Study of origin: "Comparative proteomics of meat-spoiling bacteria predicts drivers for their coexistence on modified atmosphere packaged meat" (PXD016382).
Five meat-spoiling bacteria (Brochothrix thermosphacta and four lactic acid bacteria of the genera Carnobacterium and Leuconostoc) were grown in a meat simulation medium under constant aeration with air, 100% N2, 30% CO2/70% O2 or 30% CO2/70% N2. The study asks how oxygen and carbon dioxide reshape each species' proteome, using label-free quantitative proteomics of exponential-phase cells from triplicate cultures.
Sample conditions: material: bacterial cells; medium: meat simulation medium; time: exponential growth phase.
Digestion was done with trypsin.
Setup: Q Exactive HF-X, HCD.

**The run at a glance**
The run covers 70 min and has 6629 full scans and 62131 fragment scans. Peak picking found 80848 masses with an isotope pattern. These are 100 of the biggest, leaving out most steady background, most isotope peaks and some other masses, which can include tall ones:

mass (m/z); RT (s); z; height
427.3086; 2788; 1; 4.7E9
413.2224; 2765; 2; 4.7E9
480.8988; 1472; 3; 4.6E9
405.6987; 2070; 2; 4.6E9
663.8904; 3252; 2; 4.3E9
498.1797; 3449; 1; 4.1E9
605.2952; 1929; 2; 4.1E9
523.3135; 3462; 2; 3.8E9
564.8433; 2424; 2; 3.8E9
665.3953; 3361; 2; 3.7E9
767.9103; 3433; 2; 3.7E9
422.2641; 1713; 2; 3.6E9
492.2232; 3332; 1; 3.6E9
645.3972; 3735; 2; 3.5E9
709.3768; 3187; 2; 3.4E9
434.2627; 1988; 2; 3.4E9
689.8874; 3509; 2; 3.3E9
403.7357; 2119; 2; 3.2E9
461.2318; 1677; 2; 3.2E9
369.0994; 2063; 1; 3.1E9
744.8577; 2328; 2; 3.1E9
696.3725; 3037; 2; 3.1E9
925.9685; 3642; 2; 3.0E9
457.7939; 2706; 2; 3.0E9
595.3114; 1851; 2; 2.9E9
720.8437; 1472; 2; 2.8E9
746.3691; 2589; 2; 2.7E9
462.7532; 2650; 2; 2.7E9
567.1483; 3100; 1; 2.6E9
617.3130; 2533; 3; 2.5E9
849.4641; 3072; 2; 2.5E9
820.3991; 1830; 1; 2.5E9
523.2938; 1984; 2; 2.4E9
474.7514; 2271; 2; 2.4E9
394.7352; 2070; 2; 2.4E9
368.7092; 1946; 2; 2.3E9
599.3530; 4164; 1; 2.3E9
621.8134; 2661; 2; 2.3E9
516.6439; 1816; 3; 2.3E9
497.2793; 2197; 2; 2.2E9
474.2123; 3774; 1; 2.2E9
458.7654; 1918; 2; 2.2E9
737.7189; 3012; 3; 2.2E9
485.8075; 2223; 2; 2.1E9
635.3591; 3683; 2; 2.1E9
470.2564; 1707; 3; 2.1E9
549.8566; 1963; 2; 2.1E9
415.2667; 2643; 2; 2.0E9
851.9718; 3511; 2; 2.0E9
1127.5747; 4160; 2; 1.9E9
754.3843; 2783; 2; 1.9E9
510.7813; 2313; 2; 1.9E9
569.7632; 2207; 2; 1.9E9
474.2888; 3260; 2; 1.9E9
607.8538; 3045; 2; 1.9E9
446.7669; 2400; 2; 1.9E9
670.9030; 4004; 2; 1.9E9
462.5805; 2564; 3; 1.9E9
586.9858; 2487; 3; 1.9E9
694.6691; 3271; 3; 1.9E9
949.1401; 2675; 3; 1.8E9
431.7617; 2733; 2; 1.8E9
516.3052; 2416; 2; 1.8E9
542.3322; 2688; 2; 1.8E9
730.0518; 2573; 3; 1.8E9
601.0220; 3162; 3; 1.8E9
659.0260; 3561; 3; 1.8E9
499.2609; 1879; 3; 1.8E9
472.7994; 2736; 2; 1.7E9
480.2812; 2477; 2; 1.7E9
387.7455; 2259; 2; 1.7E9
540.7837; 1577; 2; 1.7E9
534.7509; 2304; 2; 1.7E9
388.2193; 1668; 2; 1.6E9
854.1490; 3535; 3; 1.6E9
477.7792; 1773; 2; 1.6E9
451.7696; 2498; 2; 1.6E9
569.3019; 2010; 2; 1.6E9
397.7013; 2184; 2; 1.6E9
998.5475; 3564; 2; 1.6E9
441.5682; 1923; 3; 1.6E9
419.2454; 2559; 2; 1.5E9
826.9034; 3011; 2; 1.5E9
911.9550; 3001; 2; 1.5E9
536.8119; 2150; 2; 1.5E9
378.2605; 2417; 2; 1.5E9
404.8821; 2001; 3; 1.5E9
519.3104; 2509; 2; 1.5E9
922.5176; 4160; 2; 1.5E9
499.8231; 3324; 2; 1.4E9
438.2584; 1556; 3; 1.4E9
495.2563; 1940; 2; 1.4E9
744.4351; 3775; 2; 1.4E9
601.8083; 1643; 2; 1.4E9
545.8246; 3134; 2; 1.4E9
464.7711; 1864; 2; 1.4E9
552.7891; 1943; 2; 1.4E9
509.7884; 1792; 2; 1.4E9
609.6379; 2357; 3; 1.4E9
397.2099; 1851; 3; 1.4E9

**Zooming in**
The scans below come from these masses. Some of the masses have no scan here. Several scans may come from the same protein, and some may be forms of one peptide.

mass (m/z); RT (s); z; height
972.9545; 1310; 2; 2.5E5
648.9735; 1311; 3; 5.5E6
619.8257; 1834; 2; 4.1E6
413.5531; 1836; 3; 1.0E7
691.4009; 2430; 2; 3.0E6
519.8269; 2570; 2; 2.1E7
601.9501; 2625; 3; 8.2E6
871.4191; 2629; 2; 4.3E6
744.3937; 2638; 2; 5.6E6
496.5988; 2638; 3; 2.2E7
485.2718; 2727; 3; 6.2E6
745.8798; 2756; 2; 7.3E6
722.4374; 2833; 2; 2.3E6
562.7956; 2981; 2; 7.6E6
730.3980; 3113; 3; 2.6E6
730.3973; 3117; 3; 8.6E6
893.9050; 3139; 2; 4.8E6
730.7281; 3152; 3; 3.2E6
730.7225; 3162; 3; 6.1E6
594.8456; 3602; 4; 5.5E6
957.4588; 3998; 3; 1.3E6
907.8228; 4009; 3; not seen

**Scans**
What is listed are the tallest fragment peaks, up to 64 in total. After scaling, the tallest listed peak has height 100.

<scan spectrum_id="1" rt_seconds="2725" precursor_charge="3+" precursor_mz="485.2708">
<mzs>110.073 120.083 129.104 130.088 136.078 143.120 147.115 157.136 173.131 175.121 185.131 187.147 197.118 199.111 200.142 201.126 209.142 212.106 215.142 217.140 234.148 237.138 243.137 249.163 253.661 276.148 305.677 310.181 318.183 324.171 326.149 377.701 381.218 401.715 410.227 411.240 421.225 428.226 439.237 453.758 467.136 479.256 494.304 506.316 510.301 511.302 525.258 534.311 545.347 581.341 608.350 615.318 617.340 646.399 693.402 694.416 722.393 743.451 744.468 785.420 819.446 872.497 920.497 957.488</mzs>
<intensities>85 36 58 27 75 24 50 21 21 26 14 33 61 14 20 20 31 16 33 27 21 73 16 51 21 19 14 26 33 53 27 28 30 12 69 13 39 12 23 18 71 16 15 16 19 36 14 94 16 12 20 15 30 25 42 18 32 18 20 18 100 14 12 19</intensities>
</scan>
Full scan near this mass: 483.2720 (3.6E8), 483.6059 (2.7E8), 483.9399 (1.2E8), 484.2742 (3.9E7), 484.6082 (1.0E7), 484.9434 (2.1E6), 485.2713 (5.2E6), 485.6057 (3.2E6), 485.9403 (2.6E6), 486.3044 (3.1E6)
Peak identities: 819.446 y7, 534.311 b5, 110.073 H immonium, 237.138 b2, 410.227 y7^2, 129.104 y1-H2O, 324.171 b3, 147.115 y1, 421.225 b4, 120.083 F immonium, 318.183 b6^2, 187.147 int(IT-CO), 215.142 int(IT), 722.393 y6, 209.142 a2, 381.218 y3, 130.088 y1-NH3, 326.149 int(PNN), 439.237 int(PNNL), 234.148 y2, 608.350 y5, 212.106 int(PN), 506.316 a5, 494.304 y4, 199.111 int(TP), 920.497 y8, 401.715 y7-NH3^2
Best hit: HVSPITPNNLFSK - 99%
Protein: choloylglycine hydrolase (bsh, A0AAW9JR58)

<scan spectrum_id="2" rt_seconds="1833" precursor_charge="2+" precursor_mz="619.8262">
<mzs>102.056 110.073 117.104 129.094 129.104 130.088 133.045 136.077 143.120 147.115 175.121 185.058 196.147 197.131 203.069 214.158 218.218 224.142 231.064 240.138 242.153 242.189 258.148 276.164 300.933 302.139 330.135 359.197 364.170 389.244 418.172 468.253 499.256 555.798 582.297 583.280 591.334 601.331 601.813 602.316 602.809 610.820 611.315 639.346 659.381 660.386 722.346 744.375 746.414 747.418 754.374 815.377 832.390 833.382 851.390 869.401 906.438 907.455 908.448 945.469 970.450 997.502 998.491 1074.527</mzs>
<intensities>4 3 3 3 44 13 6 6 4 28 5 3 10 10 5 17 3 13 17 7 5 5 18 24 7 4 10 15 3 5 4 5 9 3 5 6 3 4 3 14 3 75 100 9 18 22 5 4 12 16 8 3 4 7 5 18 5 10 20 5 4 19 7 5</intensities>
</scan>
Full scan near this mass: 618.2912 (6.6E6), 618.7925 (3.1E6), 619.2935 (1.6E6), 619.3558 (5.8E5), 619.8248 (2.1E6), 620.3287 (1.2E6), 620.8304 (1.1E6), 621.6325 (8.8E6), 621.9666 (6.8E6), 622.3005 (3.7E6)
Peak identities: 611.315 parent-NH3^2, 610.820 parent-H2O^2, 129.104 y1-H2O, 147.115 y1, 276.164 y2, 997.502 y8, 869.401 y7, 258.148 y2-H2O, 231.064 int(DD), 214.158 a2, 224.142 b2-H2O, 130.088 y1-NH3, 639.346 y5, 499.256 y8^2, 754.374 y6, 833.382 b7-NH3, 136.077 Y immonium, 583.280 b5-NH3, 468.253 b4-NH3, 945.469 b8-H2O, 242.153 b2, 582.297 b5-H2O, 242.189 int(LK), 389.244 y3, 1074.527 b9-H2O, 851.390 y7-H2O, 203.069 int(DS), 102.056 E immonium, 832.390 b7-H2O, 555.798 y9^2, 185.058 int(DS-H2O)
Best hit: QLKDDSYIEK - 99%
Protein: Septum formation initiator family protein (RAK27_04205, A0AAW9JRC5)

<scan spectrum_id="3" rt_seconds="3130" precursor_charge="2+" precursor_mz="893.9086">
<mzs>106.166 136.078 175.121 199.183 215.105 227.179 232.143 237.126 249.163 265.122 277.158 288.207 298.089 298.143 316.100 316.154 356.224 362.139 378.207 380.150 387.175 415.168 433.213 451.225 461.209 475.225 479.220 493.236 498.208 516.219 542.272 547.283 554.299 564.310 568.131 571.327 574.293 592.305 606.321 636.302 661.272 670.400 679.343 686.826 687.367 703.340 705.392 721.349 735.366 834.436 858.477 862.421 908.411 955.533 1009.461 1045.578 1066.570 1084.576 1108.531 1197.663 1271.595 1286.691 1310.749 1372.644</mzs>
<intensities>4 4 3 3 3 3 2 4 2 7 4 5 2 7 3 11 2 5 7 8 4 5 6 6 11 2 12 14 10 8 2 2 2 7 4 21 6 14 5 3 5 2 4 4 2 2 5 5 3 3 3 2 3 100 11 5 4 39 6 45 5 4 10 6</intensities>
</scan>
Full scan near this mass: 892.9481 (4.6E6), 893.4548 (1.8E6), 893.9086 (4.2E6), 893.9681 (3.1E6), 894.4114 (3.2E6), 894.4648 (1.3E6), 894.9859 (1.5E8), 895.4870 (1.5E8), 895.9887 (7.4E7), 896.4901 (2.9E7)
Peak identities: 1009.461 y8, 498.208 b5-H2O, 516.219 b5, 1108.531 y9, 1372.644 y11, 1271.595 y10, 661.272 b6-H2O, 415.168 b4, 679.343 y5, 387.175 a4, 136.078 Y immonium, 686.826 y11^2, 316.100 b3, 175.121 y1, 636.302 y10^2, 908.411 y7, 232.143 y2, 298.089 b3-H2O
Best hit: C[Pyro-carbamidomethyl]TAVTYVTNDHYFGR - 70%
Protein: choloylglycine hydrolase (bsh, A0AAW9JR58), if the peptide is right

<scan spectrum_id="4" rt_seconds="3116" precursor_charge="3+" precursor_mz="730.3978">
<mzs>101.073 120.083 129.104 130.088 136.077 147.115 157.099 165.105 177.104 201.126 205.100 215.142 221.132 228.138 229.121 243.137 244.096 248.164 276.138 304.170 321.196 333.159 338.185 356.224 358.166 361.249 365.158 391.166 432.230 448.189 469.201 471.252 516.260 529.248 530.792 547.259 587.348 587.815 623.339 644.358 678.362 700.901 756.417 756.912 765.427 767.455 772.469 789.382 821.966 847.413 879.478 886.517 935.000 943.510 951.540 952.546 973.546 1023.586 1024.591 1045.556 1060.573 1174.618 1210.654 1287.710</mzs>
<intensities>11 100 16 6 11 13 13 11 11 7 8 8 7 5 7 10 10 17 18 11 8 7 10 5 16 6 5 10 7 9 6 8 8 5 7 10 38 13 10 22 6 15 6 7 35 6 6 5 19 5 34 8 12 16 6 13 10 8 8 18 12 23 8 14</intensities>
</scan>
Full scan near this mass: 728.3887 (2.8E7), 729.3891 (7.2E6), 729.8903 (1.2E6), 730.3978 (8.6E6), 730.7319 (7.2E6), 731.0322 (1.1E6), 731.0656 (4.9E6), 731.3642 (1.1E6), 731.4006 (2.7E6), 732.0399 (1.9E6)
Peak identities: 120.083 F immonium, 587.348 y5, 765.427 y14^2, 879.478 y16^2, 1174.618 y11, 644.358 y12^2, 821.966 y15^2, 276.138 int(FQ), 1045.556 y19^2, 248.164 y2, 129.104 a2, 358.166 int(DIE), 943.510 y17^2, 700.901 y13^2, 1287.710 y12, 587.815 y11^2, 157.099 b2, 147.115 y1, 1060.573 y10, 935.000 y17-NH3^2, 304.170 b3, 177.104 int(GF-CO), 101.073 Q immonium, 243.137 int(IE), 973.546 y9, 244.096 int(QD), 391.166 int(FQD), 547.259 b5, 448.189 int(GFQD), 205.100 int(GF), 215.142 int(IT), 471.252 int(DIEI), 886.517 y8, 201.126 int(DI-CO), 333.159 int(GFQ), 432.230 b4, 756.912 y14-NH3^2, 530.792 y10^2, 229.121 int(DI), 772.469 y7, 130.088 y1-NH3, 361.249 y3, 756.417 y14-H2O^2, 678.362 y18^3, 789.382 b7, 356.224 int(IEI), 228.138 int(LN), 529.248 b5-H2O
Best hit: VGFQDIEILNSSNGKPEITK - 99%
Protein: Holo-[acyl-carrier-protein] synthase (acpS, A0AAW9JQR2)

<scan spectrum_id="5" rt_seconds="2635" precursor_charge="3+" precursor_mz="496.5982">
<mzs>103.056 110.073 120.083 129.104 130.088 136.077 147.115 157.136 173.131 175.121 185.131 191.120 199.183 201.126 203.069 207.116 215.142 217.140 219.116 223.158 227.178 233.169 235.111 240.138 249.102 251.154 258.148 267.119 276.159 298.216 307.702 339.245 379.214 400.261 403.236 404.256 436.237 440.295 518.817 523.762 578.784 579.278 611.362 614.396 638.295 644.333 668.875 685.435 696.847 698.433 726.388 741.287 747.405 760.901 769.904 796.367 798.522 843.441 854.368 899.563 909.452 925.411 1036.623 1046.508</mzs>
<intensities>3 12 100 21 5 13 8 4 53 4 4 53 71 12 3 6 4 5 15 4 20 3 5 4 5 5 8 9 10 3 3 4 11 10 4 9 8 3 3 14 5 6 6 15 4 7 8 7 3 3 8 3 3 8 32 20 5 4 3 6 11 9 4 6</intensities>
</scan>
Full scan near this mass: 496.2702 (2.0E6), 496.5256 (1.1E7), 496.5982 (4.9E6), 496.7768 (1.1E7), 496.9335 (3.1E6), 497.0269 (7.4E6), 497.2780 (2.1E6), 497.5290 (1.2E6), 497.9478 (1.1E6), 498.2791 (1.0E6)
Peak identities: 120.083 F immonium, 173.131 a2, 796.367 y7, 523.762 y9^2, 110.073 H immonium, 201.126 b2, 909.452 y8, 379.214 int(IQH), 436.237 y3, 644.333 y11^2, 579.278 y10-NH3^2, 1046.508 y9, 578.784 y10-H2O^2, 175.121 y1, 638.295 y5
Best hit: SLIQHLGTSDFNR - 99%
Protein: Peptidyl-tRNA hydrolase (pth, A0AAW9JTC1)
Further peaks fit a co-eluting peptide: LIAFSDDGQHTLAPIKEK [z=4] - 147.115 y1, 227.178 b2, 276.159 y2, 298.216 b3, 404.256 y3, 614.396 y5, 685.435 y6, 798.522 y7, 899.563 y8, 1036.623 y9

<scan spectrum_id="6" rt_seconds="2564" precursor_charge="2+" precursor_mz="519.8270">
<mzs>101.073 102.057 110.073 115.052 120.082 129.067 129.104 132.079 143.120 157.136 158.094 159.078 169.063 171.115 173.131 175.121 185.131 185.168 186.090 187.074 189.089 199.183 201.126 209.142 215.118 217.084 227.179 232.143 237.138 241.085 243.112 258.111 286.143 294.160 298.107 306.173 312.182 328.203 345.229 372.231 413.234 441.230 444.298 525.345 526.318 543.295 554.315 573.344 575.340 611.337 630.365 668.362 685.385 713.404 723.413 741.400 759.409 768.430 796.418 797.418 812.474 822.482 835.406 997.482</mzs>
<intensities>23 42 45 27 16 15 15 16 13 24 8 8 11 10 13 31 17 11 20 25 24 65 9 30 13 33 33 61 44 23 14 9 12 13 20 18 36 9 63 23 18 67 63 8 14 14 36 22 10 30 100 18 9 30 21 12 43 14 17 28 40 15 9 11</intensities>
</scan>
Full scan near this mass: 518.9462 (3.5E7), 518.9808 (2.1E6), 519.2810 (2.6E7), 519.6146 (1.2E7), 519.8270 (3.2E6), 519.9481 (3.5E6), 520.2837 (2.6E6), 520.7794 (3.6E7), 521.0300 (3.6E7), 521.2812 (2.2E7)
Peak identities: 199.183 a2, 812.474 y9, 227.179 b2, 713.404 y8, 372.231 y4, 129.104 y1-H2O, 543.295 y6, 201.126 y2-NH3
Best hit: IIVGLGNPGAK - 90%
Protein: Peptidyl-tRNA hydrolase (pth, A0AAW9JTC1)
Further peaks fit a co-eluting peptide: HVGFIGGQEGEVIGR [z=3] - 175.121 y1, 232.143 y2, 237.138 b2, 294.160 b3, 345.229 y3, 441.230 b4, 444.298 y4, 554.315 b5, 573.344 y5, 611.337 b6, 630.365 y6, 668.362 b7, 759.409 y7, 796.418 b8

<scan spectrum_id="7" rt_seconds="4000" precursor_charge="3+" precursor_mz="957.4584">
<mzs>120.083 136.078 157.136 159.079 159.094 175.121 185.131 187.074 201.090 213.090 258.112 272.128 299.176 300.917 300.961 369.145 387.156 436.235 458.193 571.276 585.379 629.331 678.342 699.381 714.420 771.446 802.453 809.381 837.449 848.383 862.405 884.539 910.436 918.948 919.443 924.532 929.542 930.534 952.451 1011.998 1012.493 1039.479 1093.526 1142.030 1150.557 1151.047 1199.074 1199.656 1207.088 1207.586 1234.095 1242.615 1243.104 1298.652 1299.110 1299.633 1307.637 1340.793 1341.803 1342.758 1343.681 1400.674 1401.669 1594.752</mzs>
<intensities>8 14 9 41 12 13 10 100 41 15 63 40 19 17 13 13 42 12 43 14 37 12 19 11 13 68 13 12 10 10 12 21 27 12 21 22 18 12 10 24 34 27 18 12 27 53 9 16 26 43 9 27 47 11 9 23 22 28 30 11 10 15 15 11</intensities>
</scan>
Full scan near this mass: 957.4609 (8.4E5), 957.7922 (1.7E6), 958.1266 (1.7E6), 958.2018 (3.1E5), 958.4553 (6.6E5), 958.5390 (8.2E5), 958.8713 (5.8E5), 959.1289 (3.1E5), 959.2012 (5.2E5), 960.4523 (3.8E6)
Peak identities: 187.074 b2, 258.112 b3, 1207.586 y19^2 iso1, 458.193 b5, 387.156 b4, 159.079 a2, 201.090 int(AE), 272.128 int(AAE), 1012.493 y16^2 iso1, 1039.479 y8, 1242.615 y20^2, 1150.557 y18^2, 910.436 y7, 1207.088 y19^2, 1011.998 y16^2, 1299.633 y10, 919.443 y15^2 iso1, 678.342 y5, 299.176 int(ALN), 1093.526 y17^2, 1401.669 y11 iso1, 1400.674 y11, 571.276 b6, 136.078 Y immonium, 175.121 y1, 369.145 b4-H2O, 809.381 y6, 918.948 y15^2, 1142.030 y18-NH3^2, 436.235 y3, 862.405 y14^2, 159.094 W immonium, 1594.752 y13, 185.131 int(AL), 848.383 b8, 157.136 int(AL-CO), 1234.095 y20-NH3^2, 120.083 F immonium
Best hit: DAAEALNYWIEGHTFLETMNQFNR - 99%
Protein: Peptidyl-tRNA hydrolase (pth, A0AAW9JTC1)
Further peaks fit a co-eluting peptide: LSEPDRLLPGGYVYLSDLLGEPSILR [z=3] - 585.379 y5, 714.420 y6, 771.446 y7, 924.532 b8

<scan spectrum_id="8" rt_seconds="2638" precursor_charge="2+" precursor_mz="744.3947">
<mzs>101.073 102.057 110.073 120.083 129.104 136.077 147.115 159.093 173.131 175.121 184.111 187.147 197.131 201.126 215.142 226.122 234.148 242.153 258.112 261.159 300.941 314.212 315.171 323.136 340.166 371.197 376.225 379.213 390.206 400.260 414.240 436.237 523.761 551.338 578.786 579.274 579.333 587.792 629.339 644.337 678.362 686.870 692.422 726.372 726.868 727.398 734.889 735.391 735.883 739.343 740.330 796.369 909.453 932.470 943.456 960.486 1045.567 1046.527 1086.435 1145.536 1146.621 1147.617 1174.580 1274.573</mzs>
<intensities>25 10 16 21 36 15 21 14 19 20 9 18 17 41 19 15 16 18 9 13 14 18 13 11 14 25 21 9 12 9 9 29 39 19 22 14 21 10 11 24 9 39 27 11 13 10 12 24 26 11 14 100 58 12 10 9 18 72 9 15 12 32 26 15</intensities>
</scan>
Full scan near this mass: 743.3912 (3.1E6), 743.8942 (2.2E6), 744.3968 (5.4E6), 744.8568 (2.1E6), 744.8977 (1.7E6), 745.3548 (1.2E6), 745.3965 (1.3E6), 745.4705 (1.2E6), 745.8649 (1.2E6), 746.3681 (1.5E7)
Same neutral mass as scan 5, in a different charge state and at about the same time. The peaks in common include that scan's b2, y1, y3, y7, y8, y9^2 and y11^2.
Peak identities: 796.369 y7, 909.453 y8, 201.126 b2, 523.761 y9^2, 436.237 y3, 692.422 b6, 735.883 parent-NH3^2, 1174.580 y10, 101.073 Q immonium, 644.337 y11^2, 735.391 parent-H2O^2, 578.786 y10-H2O^2, 579.333 b5, 120.083 F immonium, 175.121 y1, 173.131 a2, 551.338 a5, 314.212 b3, 242.153 int(IQ), 110.073 H immonium, 579.274 y10-NH3^2, 739.343 y6, 587.792 y10^2, 379.213 int(IQH)
Best hit: SLIQHLGTSDFNR - 99%
Protein: Peptidyl-tRNA hydrolase (pth, A0AAW9JTC1)

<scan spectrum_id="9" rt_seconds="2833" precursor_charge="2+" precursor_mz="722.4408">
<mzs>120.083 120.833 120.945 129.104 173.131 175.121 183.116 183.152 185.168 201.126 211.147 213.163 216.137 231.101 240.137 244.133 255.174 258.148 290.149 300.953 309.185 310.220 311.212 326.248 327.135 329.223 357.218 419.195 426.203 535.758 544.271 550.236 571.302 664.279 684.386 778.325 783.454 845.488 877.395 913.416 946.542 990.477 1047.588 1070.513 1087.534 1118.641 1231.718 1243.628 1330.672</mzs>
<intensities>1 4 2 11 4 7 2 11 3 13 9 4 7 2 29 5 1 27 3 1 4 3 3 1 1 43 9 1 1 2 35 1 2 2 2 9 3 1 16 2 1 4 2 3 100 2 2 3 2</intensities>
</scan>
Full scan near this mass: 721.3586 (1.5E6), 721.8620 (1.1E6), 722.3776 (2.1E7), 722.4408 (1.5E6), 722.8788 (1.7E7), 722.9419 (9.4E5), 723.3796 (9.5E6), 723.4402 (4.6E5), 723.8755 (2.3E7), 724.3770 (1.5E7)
Peak identities: 175.121 y1, 213.163 b2, 185.168 a2, 1047.588 y10, 1118.641 y11, 1231.718 y12, 326.248 b3, 946.542 y9, 845.488 y8
Best hit: IVIATTNTTAVLAR - 90%
Protein: Polysaccharide biosynthesis protein (RAK27_15435, A0AAW9JU13)
Further peaks fit a co-eluting peptide: ISGVPIVNNMEDR [z=2] - 201.126 b2, 258.148 b3, 290.149 y2, 357.218 b4, 419.195 y3, 550.236 y4, 664.279 y5, 778.325 y6, 877.395 y7, 990.477 y8, 1087.534 y9, 1243.628 y11

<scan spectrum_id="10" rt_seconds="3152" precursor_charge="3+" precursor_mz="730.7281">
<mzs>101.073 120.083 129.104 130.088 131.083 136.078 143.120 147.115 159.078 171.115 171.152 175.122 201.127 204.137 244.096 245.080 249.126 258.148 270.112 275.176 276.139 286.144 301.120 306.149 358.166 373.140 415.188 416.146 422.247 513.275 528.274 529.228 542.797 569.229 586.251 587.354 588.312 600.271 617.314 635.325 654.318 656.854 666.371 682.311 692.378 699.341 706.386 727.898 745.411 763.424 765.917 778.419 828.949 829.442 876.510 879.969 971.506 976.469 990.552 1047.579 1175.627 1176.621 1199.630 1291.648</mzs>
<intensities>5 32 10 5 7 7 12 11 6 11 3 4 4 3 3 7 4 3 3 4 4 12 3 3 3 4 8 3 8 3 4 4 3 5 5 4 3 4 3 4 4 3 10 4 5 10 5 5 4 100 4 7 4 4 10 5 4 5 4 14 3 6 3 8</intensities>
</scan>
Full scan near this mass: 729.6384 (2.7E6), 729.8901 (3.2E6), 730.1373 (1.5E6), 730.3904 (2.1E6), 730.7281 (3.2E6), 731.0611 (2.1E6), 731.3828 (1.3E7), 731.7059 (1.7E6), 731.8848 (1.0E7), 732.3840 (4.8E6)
Peak identities: 147.115 y1, 136.078 Y immonium, 130.088 y1-NH3, 258.148 y2-H2O
Best hit: PVQRRILYAMNVEGNTAEK at M+1 - 25%; else VGFQDIEILNSSN[Deamidated]GKPEITK - 10%
More than one sequence is compatible with the scan.

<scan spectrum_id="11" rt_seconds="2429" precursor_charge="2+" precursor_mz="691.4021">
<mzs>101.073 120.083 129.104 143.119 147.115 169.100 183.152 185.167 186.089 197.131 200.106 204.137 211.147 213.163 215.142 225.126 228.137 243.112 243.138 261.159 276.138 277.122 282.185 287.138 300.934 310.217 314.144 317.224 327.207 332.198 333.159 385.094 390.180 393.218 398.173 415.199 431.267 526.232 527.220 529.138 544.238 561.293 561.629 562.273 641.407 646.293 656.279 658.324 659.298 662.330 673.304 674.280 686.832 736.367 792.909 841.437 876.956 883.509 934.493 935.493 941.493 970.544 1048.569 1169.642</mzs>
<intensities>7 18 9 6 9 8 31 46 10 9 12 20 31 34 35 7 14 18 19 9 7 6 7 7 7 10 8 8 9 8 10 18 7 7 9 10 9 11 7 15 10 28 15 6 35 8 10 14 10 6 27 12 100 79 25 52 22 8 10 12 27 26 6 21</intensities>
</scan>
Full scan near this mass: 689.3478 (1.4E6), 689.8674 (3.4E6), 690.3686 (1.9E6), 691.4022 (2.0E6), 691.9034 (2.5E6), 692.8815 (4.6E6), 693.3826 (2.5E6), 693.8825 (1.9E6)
Peak identities: 185.167 a2, 641.407 y6, 213.163 b2, 970.544 y9, 1169.642 y11, 204.137 y2, 129.104 y1-H2O, 431.267 y4, 147.115 y1, 317.224 y3, 883.509 y8, 101.073 Q immonium, 287.138 int(AQS)
Best hit: LVAQSNQPLNLGK - 99%
Protein: Aminoglycoside 6-adenylyltransferase (RAK27_04375, A0AAW9K2C7)

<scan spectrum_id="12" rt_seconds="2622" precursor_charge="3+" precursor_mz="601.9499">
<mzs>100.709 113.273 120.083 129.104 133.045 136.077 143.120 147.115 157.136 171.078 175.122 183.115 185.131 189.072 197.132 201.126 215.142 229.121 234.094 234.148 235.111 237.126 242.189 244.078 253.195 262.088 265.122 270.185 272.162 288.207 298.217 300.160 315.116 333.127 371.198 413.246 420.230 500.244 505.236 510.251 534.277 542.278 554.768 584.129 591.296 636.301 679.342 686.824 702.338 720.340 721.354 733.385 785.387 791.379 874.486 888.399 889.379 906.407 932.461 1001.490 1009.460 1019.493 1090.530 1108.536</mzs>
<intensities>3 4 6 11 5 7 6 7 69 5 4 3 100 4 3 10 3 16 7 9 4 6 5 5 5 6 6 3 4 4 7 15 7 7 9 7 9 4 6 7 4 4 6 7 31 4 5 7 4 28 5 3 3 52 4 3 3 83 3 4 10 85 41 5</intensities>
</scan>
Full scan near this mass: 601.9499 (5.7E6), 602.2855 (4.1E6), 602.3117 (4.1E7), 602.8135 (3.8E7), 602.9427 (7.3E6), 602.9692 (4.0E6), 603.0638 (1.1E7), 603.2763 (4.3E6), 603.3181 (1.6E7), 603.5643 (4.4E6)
Peak identities: 1090.530 y9-H2O, 1009.460 y8, 333.127 b3, 686.824 y11^2, 234.094 a2, 315.116 b3-H2O, 136.077 Y immonium, 262.088 b2, 505.236 y8^2, 554.768 y9^2, 120.083 F immonium, 133.045 a1, 244.078 b2-H2O, 679.342 y5, 1108.536 y9, 542.278 y4, 636.301 y10^2, 175.122 y1
Best hit: C[Carbamidomethyl]TAVTYVTNDHYFGR - 90%
Protein: choloylglycine hydrolase (bsh, A0AAW9JR58)
Further peaks fit a co-eluting peptide: IALDAEGNWSK [z=2] - 147.115 y1, 185.131 b2, 234.148 y2, 298.217 b3, 413.246 b4, 420.230 y3, 534.277 y4, 591.296 y5, 720.340 y6, 791.379 y7, 906.407 y8, 1019.493 y9

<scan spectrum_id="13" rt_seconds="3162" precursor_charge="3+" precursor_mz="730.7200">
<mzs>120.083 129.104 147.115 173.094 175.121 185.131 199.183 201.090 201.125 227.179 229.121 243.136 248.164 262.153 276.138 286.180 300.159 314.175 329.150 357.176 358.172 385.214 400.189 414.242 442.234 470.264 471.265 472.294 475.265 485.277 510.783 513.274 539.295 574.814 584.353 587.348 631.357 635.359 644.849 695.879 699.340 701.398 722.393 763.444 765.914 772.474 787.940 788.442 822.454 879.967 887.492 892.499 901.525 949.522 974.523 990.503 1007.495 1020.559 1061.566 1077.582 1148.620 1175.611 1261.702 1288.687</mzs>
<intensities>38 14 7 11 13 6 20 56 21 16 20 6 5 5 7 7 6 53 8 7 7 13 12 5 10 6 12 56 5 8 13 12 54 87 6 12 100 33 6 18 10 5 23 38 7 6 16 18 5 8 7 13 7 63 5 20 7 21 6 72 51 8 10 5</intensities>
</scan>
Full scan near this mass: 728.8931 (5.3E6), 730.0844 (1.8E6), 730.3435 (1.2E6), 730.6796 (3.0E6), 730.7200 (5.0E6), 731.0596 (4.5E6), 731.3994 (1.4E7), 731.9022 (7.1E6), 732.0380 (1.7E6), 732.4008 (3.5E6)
Against scan 4, the neutral mass is about 0.97 Da heavier. The peaks in common include that scan's y1, y2, y5 and y7. Shifted by that mass, divided by the ion's charge: that scan's y8 to 887.492, y9 to 974.523, y11 to 1175.611, y12 to 1288.687, y12^2 to 644.849.
Peak identities: 120.083 F immonium, 129.104 a2, 587.348 y5, 879.967 y16^2, 1175.611 y11, 887.492 y8, 765.914 y14^2, 147.115 y1, 772.474 y7, 1061.566 y10, 644.849 y12^2, 974.523 y9, 248.164 y2, 822.454 y15^2, 1288.687 y12, 701.398 y13^2
Best hit: VGFQDIEILNSSN[Deamidated]GKPEITK - 90%
Protein: Holo-[acyl-carrier-protein] synthase (acpS, A0AAW9JQR2)

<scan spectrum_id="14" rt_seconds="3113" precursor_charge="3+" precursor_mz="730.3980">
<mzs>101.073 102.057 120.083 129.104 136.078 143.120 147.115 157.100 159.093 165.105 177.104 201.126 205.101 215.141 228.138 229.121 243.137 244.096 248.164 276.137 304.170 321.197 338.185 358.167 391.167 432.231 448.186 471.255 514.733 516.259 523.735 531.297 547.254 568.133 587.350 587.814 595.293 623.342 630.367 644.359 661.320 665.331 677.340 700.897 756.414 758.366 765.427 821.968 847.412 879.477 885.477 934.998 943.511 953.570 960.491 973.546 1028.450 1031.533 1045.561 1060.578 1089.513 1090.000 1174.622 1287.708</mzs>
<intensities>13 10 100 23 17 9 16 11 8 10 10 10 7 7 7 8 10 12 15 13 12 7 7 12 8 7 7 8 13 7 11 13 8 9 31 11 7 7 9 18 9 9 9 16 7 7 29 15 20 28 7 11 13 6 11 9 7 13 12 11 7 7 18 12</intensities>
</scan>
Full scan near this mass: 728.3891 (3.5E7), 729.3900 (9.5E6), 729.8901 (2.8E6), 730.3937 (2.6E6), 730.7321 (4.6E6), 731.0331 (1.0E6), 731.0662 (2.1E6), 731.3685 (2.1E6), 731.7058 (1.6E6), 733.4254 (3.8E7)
The same precursor as scan 4 and at about the same time. The peaks in common include that scan's y12, y12^2, y13^2, y14^2, y15^2, y16^2, y17^2 and y19^2.
Peak identities: 120.083 F immonium, 587.350 y5, 765.427 y14^2, 879.477 y16^2, 129.104 a2, 644.359 y12^2, 1174.622 y11, 147.115 y1, 700.897 y13^2, 248.164 y2, 821.968 y15^2, 276.137 int(FQ), 101.073 Q immonium, 943.511 y17^2, 1045.561 y19^2, 244.096 int(QD), 358.167 int(DIE), 304.170 b3, 1287.708 y12, 1060.578 y10, 934.998 y17-NH3^2, 587.814 y11^2, 157.100 b2, 201.126 int(DI-CO), 177.104 int(GF-CO), 243.137 int(IE), 102.057 E immonium, 973.546 y9, 471.255 int(DIEI), 391.167 int(FQD), 547.254 b5, 229.121 int(DI), 215.141 int(IT), 228.138 int(LN), 205.101 int(GF), 448.186 int(GFQD), 756.414 y14-H2O^2, 432.231 b4
Best hit: VGFQDIEILNSSNGKPEITK - 99%
Protein: Holo-[acyl-carrier-protein] synthase (acpS, A0AAW9JQR2)

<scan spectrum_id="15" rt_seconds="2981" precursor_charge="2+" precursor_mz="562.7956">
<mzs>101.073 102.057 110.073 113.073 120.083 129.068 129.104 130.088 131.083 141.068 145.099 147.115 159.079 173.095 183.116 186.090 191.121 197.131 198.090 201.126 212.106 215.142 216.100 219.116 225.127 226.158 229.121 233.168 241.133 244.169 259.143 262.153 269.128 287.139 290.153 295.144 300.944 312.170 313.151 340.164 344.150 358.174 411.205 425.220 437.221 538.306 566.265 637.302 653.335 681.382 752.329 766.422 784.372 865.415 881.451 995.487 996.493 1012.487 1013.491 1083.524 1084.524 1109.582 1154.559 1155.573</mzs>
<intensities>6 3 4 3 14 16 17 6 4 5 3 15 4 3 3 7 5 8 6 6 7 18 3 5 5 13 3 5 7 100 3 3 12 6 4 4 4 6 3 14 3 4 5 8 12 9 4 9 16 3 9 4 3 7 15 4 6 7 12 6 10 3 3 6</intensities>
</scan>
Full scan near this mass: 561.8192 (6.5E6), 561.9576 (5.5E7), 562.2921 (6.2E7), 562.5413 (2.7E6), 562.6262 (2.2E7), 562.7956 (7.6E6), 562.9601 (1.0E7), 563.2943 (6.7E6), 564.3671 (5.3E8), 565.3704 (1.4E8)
Peak identities: 215.142 a2, 653.335 y5, 881.451 y7, 538.306 y4, 425.220 y3, 225.127 b2-H2O, 766.422 y6, 262.153 y2, 102.057 a1
Best hit: EIDLDIYSR at M+1 - 95%
Protein: choloylglycine hydrolase (bsh, A0AAW9JR58)

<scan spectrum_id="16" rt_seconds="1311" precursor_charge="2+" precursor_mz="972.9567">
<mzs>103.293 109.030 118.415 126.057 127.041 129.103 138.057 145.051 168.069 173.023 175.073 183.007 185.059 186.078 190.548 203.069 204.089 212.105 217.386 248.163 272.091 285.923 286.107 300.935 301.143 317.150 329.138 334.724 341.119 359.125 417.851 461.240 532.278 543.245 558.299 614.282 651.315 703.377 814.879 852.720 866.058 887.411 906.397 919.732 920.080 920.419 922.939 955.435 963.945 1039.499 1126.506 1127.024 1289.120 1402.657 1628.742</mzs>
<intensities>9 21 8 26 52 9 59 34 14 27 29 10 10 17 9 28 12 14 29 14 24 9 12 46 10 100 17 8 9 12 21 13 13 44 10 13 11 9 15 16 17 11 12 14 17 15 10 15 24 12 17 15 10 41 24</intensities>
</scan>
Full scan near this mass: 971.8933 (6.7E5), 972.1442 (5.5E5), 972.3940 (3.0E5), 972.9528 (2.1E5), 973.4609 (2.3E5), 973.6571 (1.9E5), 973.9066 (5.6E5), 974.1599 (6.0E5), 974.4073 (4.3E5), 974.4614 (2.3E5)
Peak identities: 317.150 y3, 543.245 y5, 1402.657 b13, 203.069 y2-NH3, 1628.742 b15, 963.945 parent-H2O^2, 920.419 b17^2, 814.879 b15^2, 614.282 y6, 558.299 b5
Best hit: KAETQESGKENEAPEPNS - 85%
Protein: Septum formation initiator family protein (RAK27_04205, A0AAW9JRC5)

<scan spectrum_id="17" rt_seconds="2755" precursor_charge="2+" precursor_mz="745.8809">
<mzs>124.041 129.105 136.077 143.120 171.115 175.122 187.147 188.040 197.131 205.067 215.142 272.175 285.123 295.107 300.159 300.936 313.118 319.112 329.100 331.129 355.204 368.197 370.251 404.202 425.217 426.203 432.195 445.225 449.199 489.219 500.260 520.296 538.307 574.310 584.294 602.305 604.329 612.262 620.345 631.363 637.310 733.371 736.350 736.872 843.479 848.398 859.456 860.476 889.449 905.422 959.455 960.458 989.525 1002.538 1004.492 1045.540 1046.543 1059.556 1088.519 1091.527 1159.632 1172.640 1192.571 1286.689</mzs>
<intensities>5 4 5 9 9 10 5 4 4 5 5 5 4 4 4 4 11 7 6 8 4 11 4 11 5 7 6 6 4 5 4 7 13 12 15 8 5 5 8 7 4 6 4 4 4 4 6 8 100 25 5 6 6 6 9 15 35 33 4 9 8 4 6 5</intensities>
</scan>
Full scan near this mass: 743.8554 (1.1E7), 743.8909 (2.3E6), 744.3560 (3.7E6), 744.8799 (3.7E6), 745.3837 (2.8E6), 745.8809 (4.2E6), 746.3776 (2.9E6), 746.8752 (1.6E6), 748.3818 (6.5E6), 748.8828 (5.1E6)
Peak identities: 889.449 y9, 1059.556 y11, 584.294 b7-H2O, 538.307 b7-CH4SO, 574.310 a7, 404.202 a5, 368.197 b5-CH4SO, 175.122 y1, 602.305 b7, 620.345 y6, 319.112 b4, 445.225 y9^2, 432.195 b5, 1002.538 y10, 489.219 b6, 1286.689 y14, 205.067 b2, 425.217 b6-CH4SO, 736.872 parent-H2O^2, 1172.640 y12
Best hit: GM[Oxidation]GGIGLPGDLSSASR - 90%
Protein: choloylglycine hydrolase (bsh, A0AAW9JR58)
Further peaks fit a co-eluting peptide: GLETSVGDEGGFAPR [z=2] - 171.115 b2, 272.175 y2, 300.159 b3, 604.329 y6, 733.371 y7, 848.398 y8, 905.422 y9, 1004.492 y10, 1091.527 y11, 1192.571 y12

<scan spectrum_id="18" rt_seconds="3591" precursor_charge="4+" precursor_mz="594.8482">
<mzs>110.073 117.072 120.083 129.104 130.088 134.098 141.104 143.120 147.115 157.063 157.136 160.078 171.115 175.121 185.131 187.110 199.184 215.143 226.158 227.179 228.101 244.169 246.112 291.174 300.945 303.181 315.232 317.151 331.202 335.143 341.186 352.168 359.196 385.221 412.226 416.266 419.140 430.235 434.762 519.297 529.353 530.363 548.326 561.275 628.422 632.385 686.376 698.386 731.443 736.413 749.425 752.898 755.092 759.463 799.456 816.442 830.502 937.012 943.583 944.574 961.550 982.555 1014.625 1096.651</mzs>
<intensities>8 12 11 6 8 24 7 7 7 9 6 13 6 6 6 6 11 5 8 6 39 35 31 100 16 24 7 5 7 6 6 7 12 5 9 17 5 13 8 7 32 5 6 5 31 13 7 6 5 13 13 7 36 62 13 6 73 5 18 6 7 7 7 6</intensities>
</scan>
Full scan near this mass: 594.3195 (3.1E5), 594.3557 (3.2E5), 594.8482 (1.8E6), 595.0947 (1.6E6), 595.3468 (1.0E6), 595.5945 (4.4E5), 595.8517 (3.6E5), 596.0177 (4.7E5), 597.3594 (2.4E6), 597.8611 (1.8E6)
Peak identities: 755.092 y21^3, 244.169 y2, 799.456 b7, 632.385 y6, 120.083 F immonium, 110.073 H immonium, 130.088 y1-NH3, 434.762 y8^2, 226.158 y2-H2O, 982.555 y9, 147.115 y1, 143.120 a2, 519.297 y5, 171.115 b2, 129.104 y1-H2O, 548.326 y10^2, 698.386 y19^3, 385.221 int(IDR)
Best hit: IGIDRPFPGQTVINHVLGAFPK - 90%
Protein: Peptidyl-tRNA hydrolase (pth, A0AAW9JTC1)

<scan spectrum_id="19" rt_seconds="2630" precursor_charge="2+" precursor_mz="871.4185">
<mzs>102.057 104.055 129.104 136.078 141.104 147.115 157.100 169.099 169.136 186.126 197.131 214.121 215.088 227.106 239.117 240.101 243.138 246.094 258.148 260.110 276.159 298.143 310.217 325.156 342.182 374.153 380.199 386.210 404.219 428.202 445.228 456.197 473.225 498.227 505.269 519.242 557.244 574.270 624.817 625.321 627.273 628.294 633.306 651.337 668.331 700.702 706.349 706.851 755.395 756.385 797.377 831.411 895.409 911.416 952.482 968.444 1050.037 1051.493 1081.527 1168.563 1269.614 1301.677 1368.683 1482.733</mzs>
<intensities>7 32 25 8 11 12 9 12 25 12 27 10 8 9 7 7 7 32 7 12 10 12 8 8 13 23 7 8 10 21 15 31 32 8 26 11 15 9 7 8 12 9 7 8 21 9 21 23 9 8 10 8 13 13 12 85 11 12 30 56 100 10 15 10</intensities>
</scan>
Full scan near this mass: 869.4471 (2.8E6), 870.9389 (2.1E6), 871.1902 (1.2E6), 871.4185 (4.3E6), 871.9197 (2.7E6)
Peak identities: 1269.614 y11, 968.444 y8, 1168.563 y10, 246.094 int(MN), 104.055 M immonium, 473.225 b5, 456.197 b5-NH3, 1081.527 y9, 505.269 y4, 129.104 y1-H2O, 374.153 b4, 668.331 y5, 557.244 b6-NH3, 445.228 a5, 1368.683 y12, 911.416 y7, 186.126 int(NV-CO), 147.115 y1, 260.110 b3, 276.159 y2, 797.377 y6, 214.121 int(NV), 404.219 y3, 1482.733 y13, 574.270 b6, 136.078 Y immonium, 831.411 b9, 756.385 b8-H2O, 386.210 y3-H2O, 258.148 y2-H2O, 102.057 E immonium
Best hit: GAMNVTSLGNEYTQEK - 99%
Protein: Septum formation initiator family protein (RAK27_04205, A0AAW9JRC5)

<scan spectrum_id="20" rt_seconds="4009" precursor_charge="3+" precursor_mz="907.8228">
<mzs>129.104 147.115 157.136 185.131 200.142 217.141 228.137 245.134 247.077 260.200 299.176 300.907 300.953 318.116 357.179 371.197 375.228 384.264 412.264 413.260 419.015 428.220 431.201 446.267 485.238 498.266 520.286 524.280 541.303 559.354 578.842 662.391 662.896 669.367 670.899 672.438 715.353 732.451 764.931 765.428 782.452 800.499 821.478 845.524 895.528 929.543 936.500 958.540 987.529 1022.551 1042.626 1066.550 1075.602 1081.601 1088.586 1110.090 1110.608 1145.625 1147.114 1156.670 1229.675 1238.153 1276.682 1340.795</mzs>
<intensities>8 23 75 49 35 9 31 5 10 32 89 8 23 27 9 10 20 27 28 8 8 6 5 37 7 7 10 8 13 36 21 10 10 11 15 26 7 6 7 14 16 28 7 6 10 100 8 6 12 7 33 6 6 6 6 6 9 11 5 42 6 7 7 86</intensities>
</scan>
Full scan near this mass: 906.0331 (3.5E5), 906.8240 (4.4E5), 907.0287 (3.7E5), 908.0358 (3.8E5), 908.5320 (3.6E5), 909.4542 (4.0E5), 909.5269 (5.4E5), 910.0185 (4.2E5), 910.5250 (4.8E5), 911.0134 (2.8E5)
Peak identities: 260.200 y2, 318.116 b3, 147.115 y1, 1145.625 y21^2, 247.077 b2, 520.286 y4, 129.104 y1-H2O, 1276.682 y11, 732.451 y6, 845.524 y7, 1110.090 y20^2, 431.201 b4
Best hit: MDALAATSLDKIDVSTNEILVEMIK at M+1 - 90%
Protein: Polysaccharide biosynthesis protein (RAK27_15435, A0AAW9JU13)

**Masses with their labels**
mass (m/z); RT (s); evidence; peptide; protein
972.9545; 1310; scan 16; KAETQESGKENEAPEPNS; Septum formation initiator family protein (A0AAW9JRC5)
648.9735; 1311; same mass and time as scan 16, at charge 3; KAETQESGKENEAPEPNS; Septum formation initiator family protein (A0AAW9JRC5)
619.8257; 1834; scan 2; QLKDDSYIEK; Septum formation initiator family protein (A0AAW9JRC5)
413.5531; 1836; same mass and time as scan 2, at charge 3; QLKDDSYIEK; Septum formation initiator family protein (A0AAW9JRC5)
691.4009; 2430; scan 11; LVAQSNQPLNLGK; Aminoglycoside 6-adenylyltransferase (A0AAW9K2C7)
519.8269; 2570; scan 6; IIVGLGNPGAK; pth
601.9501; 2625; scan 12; C[Carbamidomethyl]TAVTYVTNDHYFGR; bsh
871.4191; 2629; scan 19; GAMNVTSLGNEYTQEK; Septum formation initiator family protein (A0AAW9JRC5)
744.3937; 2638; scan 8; SLIQHLGTSDFNR; pth
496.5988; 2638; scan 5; SLIQHLGTSDFNR; pth
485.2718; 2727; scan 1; HVSPITPNNLFSK; bsh
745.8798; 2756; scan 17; GM[Oxidation]GGIGLPGDLSSASR; bsh
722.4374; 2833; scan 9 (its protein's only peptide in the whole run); IVIATTNTTAVLAR; Polysaccharide biosynthesis protein (A0AAW9JU13) (rests on one peptide)
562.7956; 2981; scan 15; EIDLDIYSR at M+1; bsh
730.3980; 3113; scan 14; VGFQDIEILNSSNGKPEITK; acpS
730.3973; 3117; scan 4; VGFQDIEILNSSNGKPEITK; acpS
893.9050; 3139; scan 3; C[Pyro-carbamidomethyl]TAVTYVTNDHYFGR (uncertain); bsh, if the peptide is right
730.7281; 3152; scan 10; PVQRRILYAMNVEGNTAEK at M+1 (only a guess); -
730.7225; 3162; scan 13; VGFQDIEILNSSN[Deamidated]GKPEITK; acpS
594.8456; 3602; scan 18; IGIDRPFPGQTVINHVLGAFPK; pth
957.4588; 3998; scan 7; DAAEALNYWIEGHTFLETMNQFNR; pth
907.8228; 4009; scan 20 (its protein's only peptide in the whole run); MDALAATSLDKIDVSTNEILVEMIK at M+1; Polysaccharide biosynthesis protein (A0AAW9JU13) (rests on one peptide)

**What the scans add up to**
- Scans 1, 12, 15 and 17: 4 peptides of choloylglycine hydrolase (bsh, A0AAW9JR58). These scans cover residues 2-16 and 186-223 of its 324 residues. Scan 3 may belong here too.
- Scans 2, 16 and 19: 3 peptides of Septum formation initiator family protein (RAK27_04205, A0AAW9JRC5). These scans cover residues 6-21, 94-103 and 142-159 of its 159 residues.
- Scans 5, 6, 7, 8 and 18: 4 peptides of Peptidyl-tRNA hydrolase (pth, A0AAW9JTC1). These scans cover residues 3-13, 116-128, 131-152 and 164-187 of its 189 residues.
- Scans 9 and 20: 2 peptides of Polysaccharide biosynthesis protein (RAK27_15435, A0AAW9JU13). These scans cover residues 235-259 and 285-298 of its 552 residues.